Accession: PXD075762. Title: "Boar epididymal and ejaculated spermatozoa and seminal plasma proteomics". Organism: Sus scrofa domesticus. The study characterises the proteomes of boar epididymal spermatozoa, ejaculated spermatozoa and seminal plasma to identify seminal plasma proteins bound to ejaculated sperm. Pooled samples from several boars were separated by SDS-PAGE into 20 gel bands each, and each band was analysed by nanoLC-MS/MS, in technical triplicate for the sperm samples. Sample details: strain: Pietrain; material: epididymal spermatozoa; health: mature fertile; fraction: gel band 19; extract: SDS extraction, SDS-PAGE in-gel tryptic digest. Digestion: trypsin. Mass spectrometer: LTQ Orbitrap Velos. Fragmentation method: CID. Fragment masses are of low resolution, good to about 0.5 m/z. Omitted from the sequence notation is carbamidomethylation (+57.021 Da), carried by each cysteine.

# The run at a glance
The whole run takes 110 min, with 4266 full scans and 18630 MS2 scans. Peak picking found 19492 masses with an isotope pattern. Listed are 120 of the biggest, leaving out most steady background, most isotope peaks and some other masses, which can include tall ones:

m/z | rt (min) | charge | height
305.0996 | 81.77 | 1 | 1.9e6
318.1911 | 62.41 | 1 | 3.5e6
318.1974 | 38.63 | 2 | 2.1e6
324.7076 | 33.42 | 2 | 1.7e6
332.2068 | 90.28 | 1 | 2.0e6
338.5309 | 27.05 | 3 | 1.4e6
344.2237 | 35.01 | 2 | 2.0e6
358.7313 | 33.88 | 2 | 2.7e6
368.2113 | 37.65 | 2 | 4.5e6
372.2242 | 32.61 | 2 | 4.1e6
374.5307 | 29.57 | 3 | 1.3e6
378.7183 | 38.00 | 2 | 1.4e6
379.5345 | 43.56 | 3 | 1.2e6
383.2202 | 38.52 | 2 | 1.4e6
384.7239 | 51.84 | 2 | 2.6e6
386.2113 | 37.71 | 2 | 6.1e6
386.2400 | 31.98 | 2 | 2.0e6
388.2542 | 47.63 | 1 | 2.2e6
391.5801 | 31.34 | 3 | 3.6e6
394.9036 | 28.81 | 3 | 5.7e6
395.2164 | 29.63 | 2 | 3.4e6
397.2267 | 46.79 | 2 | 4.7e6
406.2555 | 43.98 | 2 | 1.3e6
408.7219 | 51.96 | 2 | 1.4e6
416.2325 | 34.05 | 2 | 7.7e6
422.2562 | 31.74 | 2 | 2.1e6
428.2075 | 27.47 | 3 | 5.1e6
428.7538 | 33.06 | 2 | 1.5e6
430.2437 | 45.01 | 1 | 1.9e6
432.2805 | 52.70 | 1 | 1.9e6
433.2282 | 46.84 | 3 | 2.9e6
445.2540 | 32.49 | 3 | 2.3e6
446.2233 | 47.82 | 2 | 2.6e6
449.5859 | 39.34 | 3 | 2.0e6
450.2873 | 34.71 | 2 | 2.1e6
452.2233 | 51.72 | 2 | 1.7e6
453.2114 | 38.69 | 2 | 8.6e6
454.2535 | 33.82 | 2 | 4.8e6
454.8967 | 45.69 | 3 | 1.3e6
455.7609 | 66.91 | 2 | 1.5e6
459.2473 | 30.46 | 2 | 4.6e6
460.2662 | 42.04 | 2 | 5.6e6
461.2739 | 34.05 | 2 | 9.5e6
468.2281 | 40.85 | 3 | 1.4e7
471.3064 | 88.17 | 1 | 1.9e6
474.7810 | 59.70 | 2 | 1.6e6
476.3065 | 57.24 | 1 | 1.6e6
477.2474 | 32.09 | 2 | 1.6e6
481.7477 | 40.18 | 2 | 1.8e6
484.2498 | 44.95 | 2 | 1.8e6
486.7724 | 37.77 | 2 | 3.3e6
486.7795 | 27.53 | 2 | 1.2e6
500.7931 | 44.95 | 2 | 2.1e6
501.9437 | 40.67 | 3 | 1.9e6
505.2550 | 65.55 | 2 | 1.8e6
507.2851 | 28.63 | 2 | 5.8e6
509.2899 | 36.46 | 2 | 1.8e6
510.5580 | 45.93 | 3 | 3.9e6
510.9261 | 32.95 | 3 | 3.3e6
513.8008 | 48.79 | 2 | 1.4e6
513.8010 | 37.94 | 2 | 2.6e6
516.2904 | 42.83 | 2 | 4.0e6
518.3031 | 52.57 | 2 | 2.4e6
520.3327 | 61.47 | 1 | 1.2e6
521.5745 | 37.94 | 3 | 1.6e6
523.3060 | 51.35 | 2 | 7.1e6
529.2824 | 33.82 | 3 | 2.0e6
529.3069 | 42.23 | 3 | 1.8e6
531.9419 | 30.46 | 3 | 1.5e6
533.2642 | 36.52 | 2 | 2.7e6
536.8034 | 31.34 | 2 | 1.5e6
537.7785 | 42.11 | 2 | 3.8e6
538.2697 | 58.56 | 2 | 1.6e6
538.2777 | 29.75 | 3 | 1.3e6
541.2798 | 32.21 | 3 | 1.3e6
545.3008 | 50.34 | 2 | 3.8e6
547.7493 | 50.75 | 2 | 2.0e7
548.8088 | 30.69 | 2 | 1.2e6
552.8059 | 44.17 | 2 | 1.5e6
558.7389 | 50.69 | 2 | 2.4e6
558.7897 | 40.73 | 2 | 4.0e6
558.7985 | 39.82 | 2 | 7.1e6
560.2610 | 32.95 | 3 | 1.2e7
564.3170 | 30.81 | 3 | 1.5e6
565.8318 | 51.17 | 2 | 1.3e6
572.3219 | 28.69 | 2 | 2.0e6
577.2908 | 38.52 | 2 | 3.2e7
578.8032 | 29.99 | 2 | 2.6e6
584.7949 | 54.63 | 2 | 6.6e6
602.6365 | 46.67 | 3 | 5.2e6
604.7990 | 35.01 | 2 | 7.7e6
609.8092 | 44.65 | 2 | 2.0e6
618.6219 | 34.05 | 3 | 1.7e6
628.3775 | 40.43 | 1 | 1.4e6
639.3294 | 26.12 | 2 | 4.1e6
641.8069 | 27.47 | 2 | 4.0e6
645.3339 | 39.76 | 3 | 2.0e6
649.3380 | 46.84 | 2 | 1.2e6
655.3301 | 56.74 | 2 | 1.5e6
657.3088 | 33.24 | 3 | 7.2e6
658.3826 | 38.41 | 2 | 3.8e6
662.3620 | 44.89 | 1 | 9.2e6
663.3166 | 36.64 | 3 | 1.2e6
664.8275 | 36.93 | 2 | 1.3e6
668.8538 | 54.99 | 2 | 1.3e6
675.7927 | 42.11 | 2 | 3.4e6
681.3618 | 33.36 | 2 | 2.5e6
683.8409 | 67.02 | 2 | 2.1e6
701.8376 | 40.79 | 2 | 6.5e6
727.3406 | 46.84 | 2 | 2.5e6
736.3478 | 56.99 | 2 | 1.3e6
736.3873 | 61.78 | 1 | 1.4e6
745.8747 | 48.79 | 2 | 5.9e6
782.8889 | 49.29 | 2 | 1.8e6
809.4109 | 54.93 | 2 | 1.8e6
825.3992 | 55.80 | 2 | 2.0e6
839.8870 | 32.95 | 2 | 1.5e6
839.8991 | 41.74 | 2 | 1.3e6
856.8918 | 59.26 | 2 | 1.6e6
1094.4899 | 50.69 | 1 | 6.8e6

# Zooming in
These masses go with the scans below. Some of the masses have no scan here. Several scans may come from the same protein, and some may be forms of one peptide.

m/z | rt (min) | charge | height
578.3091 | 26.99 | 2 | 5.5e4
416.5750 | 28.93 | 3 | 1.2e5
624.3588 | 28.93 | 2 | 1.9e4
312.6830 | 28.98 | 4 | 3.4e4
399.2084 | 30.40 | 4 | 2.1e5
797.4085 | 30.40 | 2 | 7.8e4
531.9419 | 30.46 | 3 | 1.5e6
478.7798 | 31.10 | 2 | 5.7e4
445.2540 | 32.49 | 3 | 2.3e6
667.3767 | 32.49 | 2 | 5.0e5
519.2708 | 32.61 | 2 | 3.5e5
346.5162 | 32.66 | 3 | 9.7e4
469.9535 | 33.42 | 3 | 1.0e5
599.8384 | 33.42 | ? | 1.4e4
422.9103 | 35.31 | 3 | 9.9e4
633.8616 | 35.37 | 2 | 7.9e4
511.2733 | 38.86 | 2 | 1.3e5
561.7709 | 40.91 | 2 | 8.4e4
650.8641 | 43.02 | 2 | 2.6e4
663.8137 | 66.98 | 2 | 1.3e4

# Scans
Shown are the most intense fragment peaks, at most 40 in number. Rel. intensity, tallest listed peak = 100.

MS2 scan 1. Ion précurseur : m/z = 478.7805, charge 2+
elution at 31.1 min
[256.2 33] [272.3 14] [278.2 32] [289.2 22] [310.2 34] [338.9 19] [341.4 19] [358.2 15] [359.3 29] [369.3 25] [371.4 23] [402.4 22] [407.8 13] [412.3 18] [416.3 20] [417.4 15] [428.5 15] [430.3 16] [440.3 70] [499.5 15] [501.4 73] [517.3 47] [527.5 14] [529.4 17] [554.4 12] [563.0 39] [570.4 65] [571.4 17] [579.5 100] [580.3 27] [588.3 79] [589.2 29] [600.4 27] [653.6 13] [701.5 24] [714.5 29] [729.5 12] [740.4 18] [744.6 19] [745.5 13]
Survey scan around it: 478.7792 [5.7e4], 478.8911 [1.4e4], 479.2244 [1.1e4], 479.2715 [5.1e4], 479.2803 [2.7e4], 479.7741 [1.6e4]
Interpretation: AALLASASPR - firm, 99%
From: Theg spermatid protein like (A0A8D1WFC4)
Marked peaks: 256.2: b3 | 272.3: y2 | 359.3: y3 | 369.3: b4 | 407.8: y8++ | 412.3: y4-H2O or a5 | 430.3: y4 | 440.3: b5 | 517.3: y5 | 588.3: y6 | 589.2: y6 13C | 701.5: y7

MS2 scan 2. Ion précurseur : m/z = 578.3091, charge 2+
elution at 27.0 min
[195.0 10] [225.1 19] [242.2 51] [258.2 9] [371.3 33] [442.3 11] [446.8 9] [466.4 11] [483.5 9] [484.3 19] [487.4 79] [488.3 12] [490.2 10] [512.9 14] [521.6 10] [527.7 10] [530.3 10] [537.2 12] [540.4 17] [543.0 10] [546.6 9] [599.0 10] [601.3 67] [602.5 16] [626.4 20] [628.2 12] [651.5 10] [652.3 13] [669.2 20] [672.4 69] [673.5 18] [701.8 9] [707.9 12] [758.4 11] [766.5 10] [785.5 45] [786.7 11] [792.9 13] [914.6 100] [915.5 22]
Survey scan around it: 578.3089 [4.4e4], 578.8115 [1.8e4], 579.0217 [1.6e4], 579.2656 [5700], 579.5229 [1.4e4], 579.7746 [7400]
Interpretation: IQELANPNTR - firm, 99%
From: Theg spermatid protein like (A0A8D1WFC4)
Marked peaks: 225.1: b2-NH3 | 242.2: b2 | 258.2: y2-H2O | 371.3: b3 | 466.4: b4-H2O | 484.3: b4 | 487.4: y4 | 488.3: y4 13C | 601.3: y5 | 602.5: y5 13C | 651.5: b6-H2O | 652.3: b6-NH3 | 672.4: y6 | 673.5: y6 13C | 766.5: b7 | 785.5: y7 | 786.7: y7 13C | 914.6: y8 | 915.5: y8 13C

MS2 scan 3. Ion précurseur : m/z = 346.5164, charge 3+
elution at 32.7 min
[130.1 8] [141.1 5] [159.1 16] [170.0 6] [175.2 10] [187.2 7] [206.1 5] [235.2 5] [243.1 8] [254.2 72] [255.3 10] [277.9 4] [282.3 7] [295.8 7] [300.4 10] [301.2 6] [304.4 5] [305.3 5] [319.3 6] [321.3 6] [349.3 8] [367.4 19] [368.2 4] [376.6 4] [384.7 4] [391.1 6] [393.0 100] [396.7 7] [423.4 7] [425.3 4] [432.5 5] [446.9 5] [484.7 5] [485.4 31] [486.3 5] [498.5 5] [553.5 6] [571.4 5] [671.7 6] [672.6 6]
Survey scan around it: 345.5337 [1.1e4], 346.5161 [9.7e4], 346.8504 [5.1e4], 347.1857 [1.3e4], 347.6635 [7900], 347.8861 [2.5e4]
Interpretation: RPLWM[+15.9949]YR - firm, 98%
From: Cylicin N-terminal domain-containing protein (A0A8D1BR30)
Marked peaks: 159.1: Imm-W | 175.2: y1 | 243.1: y3++ | 254.2: b2 | 367.4: b3 | 368.2: b3 13C | 393.0: y5++ | 485.4: y3 | 486.3: y3 13C | 553.5: b4

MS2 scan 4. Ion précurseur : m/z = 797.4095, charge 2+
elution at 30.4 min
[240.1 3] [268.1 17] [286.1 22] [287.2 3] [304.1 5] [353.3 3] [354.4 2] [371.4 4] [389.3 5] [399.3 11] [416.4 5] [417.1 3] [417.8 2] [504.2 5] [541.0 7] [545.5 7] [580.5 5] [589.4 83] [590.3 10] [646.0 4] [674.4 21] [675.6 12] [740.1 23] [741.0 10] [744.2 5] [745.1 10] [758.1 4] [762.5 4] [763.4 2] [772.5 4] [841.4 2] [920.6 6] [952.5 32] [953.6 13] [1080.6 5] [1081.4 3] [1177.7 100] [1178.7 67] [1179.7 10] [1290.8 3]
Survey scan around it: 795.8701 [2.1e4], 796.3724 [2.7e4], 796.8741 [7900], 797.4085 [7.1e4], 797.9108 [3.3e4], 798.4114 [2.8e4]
Interpretation: DSTIPKYDEEKLR - firm, 99%
From: Cylicin N-terminal domain-containing protein (A0A8D1BR30)
Marked peaks: 286.1: b3-H2O | 304.1: b3 | 389.3: a4 | 399.3: b4-H2O | 416.4: y3 | 417.1: b4 | 541.0: y8++ | 545.5: y4 | 580.5: y9-H2O++ | 589.4: y9++ | 646.0: y10++ | 674.4: y5 | 675.6: y5 13C | 740.1: y12++ | 772.5: y6-NH3 | 920.6: b8 | 952.5: y7 | 953.6: y7 13C | 1080.6: y8 | 1081.4: y8 13C | 1177.7: y9 | 1290.8: y10

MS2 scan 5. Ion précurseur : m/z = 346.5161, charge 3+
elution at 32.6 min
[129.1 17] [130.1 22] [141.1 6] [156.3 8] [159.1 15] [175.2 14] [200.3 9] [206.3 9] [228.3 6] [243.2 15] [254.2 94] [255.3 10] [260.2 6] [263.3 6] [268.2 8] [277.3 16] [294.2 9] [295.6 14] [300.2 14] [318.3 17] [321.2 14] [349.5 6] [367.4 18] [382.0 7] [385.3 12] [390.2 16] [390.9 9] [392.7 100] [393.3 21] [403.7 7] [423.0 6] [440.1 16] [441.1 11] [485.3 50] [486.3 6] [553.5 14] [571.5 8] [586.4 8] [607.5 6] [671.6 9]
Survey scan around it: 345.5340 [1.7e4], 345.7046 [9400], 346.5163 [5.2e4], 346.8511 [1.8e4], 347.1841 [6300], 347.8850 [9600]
Same precursor as scan 3 and at about the same time. Recurring here: that scan's b2, b3, b4, y1, y3, y3++ and y5++.
Interpretation: RPLWM[+15.9949]YR - firm, 98%
From: Cylicin N-terminal domain-containing protein (A0A8D1BR30)
Marked peaks: 129.1: a1 | 159.1: Imm-W | 175.2: y1 | 243.2: y3++ | 254.2: b2 | 277.3: b4++ | 321.2: y2-NH3 | 367.4: b3 | 392.7: y5++ | 485.3: y3 | 486.3: y3 13C | 553.5: b4

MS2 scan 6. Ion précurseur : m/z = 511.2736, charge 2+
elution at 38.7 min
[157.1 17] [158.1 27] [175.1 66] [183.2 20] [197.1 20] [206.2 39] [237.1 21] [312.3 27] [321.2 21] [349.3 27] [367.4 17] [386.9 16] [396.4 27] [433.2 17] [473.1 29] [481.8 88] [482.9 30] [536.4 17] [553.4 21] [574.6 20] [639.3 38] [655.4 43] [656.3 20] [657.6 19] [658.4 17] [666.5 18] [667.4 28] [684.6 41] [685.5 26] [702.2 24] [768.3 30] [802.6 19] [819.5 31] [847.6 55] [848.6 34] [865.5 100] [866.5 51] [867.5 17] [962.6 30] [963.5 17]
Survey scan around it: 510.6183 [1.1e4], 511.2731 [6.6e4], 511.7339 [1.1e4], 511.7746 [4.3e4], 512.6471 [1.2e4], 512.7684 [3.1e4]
Relative to scan 5, the neutral mass is about 15.99 Da lighter. The peaks in common include that scan's b3, b4 and y1.
Interpretation: RPLWMYR - firm, 99%
From: Cylicin N-terminal domain-containing protein (A0A8D1BR30)
Marked peaks: 157.1: y1-H2O | 158.1: y1-NH3 | 175.1: y1 | 237.1: b2-NH3 | 321.2: y2-NH3 | 349.3: b3-H2O | 367.4: b3 | 536.4: b4-NH3 | 553.4: b4 | 655.4: y4 | 656.3: y4 13C | 666.5: b5-H2O | 667.4: b5-NH3 | 684.6: b5 | 768.3: y5 | 847.6: b6 | 848.6: b6 13C | 865.5: y6 | 866.5: y6 13C

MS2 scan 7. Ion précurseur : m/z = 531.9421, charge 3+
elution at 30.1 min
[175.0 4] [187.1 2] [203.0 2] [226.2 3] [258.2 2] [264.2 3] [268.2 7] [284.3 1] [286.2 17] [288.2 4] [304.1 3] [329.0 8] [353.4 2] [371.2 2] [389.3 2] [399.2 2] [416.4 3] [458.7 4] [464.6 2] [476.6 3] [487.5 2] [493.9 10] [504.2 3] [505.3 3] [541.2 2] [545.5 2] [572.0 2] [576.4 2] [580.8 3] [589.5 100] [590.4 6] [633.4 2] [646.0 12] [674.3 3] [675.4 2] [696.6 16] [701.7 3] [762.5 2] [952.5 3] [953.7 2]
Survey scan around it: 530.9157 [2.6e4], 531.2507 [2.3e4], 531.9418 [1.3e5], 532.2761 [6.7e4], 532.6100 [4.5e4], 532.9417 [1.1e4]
The same neutral mass as scan 4, at another charge and at about the same time. The peaks in common include scan 4's b3, y3, y4, y5, y7, y9++ and y10++.
Interpretation: DSTIPKYDEEKLR - firm, 99%
From: Cylicin N-terminal domain-containing protein (A0A8D1BR30)
Marked peaks: 286.2: b3-H2O | 288.2: y2 | 304.1: b3 | 416.4: y3 | 493.9: y12+++ | 545.5: y4 | 589.5: y9++ | 646.0: y10++ | 674.3: y5 | 696.6: y11++ | 952.5: y7 | 953.7: y7 13C

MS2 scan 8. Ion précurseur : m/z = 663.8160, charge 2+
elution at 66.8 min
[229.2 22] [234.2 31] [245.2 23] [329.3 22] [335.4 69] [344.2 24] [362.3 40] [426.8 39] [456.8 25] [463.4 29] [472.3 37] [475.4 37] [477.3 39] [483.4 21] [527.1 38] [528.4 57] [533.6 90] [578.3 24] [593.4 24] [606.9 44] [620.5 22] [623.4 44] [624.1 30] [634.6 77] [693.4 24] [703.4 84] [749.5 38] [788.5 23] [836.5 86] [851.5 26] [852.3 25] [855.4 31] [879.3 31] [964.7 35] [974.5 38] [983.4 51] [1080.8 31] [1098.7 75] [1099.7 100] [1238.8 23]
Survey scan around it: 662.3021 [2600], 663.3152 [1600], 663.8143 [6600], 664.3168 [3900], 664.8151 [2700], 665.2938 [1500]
Interpretation: VEDFSDWITSK - firm, 99%
From: Inactive serine protease 54 (A0A8D0N7A2)
Marked peaks: 229.2: b2 | 234.2: y2 | 335.4: y3 | 344.2: b3 | 463.4: a4 | 483.4: y8-H2O++ | 578.3: b5 | 634.6: y5 | 693.4: b6 | 749.5: y6 | 836.5: y7 | 851.5: a7 | 879.3: b7 | 974.5: b8-H2O | 983.4: y8 | 1098.7: y9

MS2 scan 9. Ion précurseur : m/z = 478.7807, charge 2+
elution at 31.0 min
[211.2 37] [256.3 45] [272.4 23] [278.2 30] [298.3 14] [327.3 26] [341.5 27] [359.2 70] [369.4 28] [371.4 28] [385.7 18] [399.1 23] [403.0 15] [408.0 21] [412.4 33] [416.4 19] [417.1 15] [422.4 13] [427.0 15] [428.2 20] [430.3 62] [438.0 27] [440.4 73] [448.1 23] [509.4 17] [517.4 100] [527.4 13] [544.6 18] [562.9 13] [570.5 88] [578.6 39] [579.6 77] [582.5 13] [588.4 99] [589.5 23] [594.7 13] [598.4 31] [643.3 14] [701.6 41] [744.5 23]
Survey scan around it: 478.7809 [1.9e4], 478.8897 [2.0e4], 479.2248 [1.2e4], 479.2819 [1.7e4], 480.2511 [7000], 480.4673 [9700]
The same precursor as scan 1 and at about the same time. The peaks in common include scan 1's b5, y2, y3, y4, y5, y6, y7 and y8++.
Interpretation: AALLASASPR - firm, 99%
From: Theg spermatid protein like (A0A8D1WFC4)
Marked peaks: 256.3: b3 | 272.4: y2 | 359.2: y3 | 369.4: b4 | 408.0: y8++ | 422.4: b5-H2O | 430.3: y4 | 440.4: b5 | 509.4: b6-H2O | 517.4: y5 | 527.4: b6 | 588.4: y6 | 589.5: y6 13C | 598.4: b7 | 701.6: y7

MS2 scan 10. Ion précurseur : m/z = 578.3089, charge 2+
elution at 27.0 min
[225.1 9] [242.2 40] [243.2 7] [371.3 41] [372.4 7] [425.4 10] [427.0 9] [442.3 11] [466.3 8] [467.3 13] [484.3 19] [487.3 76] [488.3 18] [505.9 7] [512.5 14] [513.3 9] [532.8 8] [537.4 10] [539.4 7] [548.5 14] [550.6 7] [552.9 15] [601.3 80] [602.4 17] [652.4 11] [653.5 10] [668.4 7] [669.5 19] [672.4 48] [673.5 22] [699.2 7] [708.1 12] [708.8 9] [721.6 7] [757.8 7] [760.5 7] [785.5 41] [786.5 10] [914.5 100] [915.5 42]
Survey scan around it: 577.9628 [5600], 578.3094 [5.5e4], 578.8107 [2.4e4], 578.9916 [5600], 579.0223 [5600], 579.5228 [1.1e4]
Same precursor as scan 2 and at about the same time. Shared peaks include that scan's b2, b3, b4, y4, y5, y6, y7 and y8.
Interpretation: IQELANPNTR - firm, 99%
From: Theg spermatid protein like (A0A8D1WFC4)
Marked peaks: 225.1: b2-NH3 | 242.2: b2 | 371.3: b3 | 372.4: b3 13C | 466.3: b4-H2O | 467.3: b4-NH3 | 484.3: b4 | 487.3: y4 | 488.3: y4 13C | 537.4: b5-H2O | 601.3: y5 | 602.4: y5 13C | 652.4: b6-NH3 | 669.5: b6 | 672.4: y6 | 673.5: y6 13C | 785.5: y7 | 786.5: y7 13C | 914.5: y8 | 915.5: y8 13C

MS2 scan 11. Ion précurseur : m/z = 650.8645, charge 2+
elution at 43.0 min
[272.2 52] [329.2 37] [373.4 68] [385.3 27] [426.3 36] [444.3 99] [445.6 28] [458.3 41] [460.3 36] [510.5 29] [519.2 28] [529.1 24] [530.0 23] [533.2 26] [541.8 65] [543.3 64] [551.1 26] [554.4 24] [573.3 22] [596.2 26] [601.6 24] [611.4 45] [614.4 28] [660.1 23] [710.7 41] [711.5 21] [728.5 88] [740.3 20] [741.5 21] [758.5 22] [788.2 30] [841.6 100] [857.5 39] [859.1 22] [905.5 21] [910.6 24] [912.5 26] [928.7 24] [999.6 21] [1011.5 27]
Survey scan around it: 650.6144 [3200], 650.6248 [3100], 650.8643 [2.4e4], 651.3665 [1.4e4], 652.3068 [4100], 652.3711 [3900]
Interpretation: ISTSALNAVATPR - firm, 99%
From: Theg spermatid protein like (A0A8D1WFC4)
Marked peaks: 272.2: y2 | 373.4: y3 | 426.3: y4-H2O | 444.3: y4 | 460.3: b5 | 543.3: y5 | 551.1: y11++ | 573.3: b6 | 614.4: y6 | 728.5: y7 | 740.3: b8-H2O | 741.5: b8-NH3 | 758.5: b8 | 841.6: y8 | 857.5: b9 | 910.6: b10-H2O | 912.5: y9 | 928.7: b10 | 999.6: y10 | 1011.5: b11-H2O

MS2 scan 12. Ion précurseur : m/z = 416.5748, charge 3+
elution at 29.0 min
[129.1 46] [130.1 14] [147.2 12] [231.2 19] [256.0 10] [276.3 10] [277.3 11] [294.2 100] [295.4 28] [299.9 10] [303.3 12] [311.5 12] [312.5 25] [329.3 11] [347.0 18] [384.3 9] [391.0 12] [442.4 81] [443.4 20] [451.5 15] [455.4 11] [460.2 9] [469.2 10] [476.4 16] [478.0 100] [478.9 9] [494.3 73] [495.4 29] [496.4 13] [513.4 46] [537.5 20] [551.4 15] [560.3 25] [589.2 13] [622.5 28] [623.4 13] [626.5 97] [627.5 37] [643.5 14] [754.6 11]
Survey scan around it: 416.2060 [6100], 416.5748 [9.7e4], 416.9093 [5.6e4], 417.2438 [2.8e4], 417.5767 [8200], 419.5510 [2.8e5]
Interpretation: AVRDALKAEFK - firm, 99%
From: ATP synthase F1 subunit epsilon (A0A8D0X6E8)
Marked peaks: 147.2: y1 | 276.3: y2-H2O or b8+++ | 294.2: y2 | 442.4: b4 | 443.4: b4 13C | 478.0: b9++ | 494.3: y4 | 513.4: b5 | 551.4: b10++ | 589.2: y10++ | 622.5: y5 | 623.4: y5 13C | 626.5: b6 | 627.5: b6 13C | 754.6: b7

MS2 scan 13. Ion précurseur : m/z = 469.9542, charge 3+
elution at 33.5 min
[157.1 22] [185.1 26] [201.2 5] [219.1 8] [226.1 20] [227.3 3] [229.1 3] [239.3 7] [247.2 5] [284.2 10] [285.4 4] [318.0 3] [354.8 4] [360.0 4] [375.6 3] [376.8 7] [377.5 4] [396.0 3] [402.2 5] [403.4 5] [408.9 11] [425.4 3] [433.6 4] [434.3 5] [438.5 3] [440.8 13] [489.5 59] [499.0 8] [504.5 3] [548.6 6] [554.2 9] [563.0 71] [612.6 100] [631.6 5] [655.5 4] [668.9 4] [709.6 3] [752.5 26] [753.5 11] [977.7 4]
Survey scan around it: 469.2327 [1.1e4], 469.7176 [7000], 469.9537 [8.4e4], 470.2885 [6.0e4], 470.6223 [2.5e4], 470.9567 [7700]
Interpretation: ALVFPKPPRPGTK - firm, 99%
From: Cylicin N-terminal domain-containing protein (A0A8D1BR30)
Marked peaks: 157.1: a2 | 185.1: b2 | 219.1: y6+++ | 284.2: b3 | 376.8: y7++ | 377.5: b7++ | 402.2: y4 | 408.9: y11+++ | 440.8: y8++ | 489.5: y9++ | 554.2: y10-H2O++ or y10-NH3++ | 563.0: y10++ | 612.6: y11++ | 631.6: b12++ | 655.5: y6 | 668.9: y12++ | 752.5: y7 | 977.7: y9

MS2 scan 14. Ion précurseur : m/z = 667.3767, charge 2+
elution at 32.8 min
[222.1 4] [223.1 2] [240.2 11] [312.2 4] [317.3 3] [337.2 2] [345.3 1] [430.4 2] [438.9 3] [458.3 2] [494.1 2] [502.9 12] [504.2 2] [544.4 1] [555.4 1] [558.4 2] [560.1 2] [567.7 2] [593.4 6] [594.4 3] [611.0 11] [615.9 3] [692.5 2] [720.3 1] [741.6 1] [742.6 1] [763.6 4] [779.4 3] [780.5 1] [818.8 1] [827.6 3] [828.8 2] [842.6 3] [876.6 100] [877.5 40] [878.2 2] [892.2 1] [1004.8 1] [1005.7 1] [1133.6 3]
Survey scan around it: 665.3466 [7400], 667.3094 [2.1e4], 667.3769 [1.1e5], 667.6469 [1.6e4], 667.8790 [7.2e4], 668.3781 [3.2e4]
Interpretation: ISEKPSVYLAAR - firm, 99%
From: Cylicin N-terminal domain-containing protein (A0A8D1BR30)
Marked peaks: 312.2: b3-H2O | 317.3: y3 | 438.9: y8++ | 458.3: b4 | 502.9: y9++ | 555.4: b5 | 558.4: y10-H2O++ | 593.4: y5 | 594.4: y5 13C | 611.0: y11++ | 692.5: y6 | 779.4: y7 | 780.5: y7 13C | 876.6: y8 | 877.5: y8 13C | 1133.6: y10

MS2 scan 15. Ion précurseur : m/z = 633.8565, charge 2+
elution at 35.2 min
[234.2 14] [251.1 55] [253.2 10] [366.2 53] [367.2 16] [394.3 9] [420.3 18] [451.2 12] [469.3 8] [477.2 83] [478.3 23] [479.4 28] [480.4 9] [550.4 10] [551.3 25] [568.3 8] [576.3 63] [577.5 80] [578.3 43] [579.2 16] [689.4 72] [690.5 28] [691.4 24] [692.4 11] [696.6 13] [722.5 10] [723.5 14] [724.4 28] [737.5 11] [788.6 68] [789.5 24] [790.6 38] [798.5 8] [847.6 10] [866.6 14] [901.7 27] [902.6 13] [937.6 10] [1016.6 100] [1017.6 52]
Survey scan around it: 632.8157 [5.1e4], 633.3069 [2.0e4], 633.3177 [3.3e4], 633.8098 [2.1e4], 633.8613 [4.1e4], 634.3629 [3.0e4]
Interpretation: IHDIVLVGGSTR - good, 85%
From: Heat shock 70 kDa protein 1-like (HSPA1L, A5A8V7) (or a close relative)
Marked peaks: 234.2: b2-NH3 | 251.1: b2 | 366.2: b3 | 367.2: b3 13C | 420.3: y4 | 451.2: a4 or y9++ | 477.2: y5 | 478.3: y5 13C | 479.4: b4 | 480.4: b4 13C | 550.4: a5 | 568.3: y11-H2O++ | 576.3: y6 | 577.5: y11++ | 689.4: y7 | 690.5: y7 13C | 691.4: b6 | 692.4: b6 13C | 788.6: y8 | 789.5: y8 13C | 790.6: b7 | 847.6: b8 | 901.7: y9 | 902.6: y9 13C | 1016.6: y10 | 1017.6: y10 13C

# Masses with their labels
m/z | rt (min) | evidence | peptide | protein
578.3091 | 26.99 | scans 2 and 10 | IQELANPNTR | Theg spermatid protein like (A0A8D1WFC4)
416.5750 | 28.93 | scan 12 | AVRDALKAEFK | ATP synthase F1 subunit epsilon (A0A8D0X6E8)
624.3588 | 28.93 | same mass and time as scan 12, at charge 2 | AVRDALKAEFK | ATP synthase F1 subunit epsilon (A0A8D0X6E8)
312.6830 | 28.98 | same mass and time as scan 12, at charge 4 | AVRDALKAEFK | ATP synthase F1 subunit epsilon (A0A8D0X6E8)
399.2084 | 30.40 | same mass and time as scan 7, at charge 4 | DSTIPKYDEEKLR | Cylicin N-terminal domain-containing protein (A0A8D1BR30)
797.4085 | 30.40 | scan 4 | DSTIPKYDEEKLR | Cylicin N-terminal domain-containing protein (A0A8D1BR30)
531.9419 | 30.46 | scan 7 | DSTIPKYDEEKLR | Cylicin N-terminal domain-containing protein (A0A8D1BR30)
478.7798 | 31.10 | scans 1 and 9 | AALLASASPR | Theg spermatid protein like (A0A8D1WFC4)
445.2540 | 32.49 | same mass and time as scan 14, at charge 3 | ISEKPSVYLAAR | Cylicin N-terminal domain-containing protein (A0A8D1BR30)
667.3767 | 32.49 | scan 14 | ISEKPSVYLAAR | Cylicin N-terminal domain-containing protein (A0A8D1BR30)
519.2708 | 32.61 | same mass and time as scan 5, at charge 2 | RPLWM[+15.9949]YR | Cylicin N-terminal domain-containing protein (A0A8D1BR30)
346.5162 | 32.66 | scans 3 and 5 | RPLWM[+15.9949]YR | Cylicin N-terminal domain-containing protein (A0A8D1BR30)
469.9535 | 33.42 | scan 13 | ALVFPKPPRPGTK | Cylicin N-terminal domain-containing protein (A0A8D1BR30)
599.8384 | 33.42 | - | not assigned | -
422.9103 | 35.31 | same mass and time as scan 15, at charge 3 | IHDIVLVGGSTR | HSPA1L (or a close relative)
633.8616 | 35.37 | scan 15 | IHDIVLVGGSTR | HSPA1L (or a close relative)
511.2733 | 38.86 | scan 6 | RPLWMYR | Cylicin N-terminal domain-containing protein (A0A8D1BR30)
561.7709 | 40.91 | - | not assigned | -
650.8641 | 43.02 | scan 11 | ISTSALNAVATPR | Theg spermatid protein like (A0A8D1WFC4)
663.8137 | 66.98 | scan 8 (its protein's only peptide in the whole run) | VEDFSDWITSK | Inactive serine protease 54 (A0A8D0N7A2) (rests on one peptide)

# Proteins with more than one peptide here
- Scans 1, 2, 9, 10 and 11: 3 peptides of Theg spermatid protein like (A0A8D1WFC4). These scans cover residues 313-325, 356-365 and 402-411 of its 448 residues.
- Scans 3, 4, 5, 6, 7, 13 and 14: 4 peptides of Cylicin N-terminal domain-containing protein (A0A8D1BR30). These scans cover residues 20-32, 42-54, 59-65 and 70-81 of its 586 residues.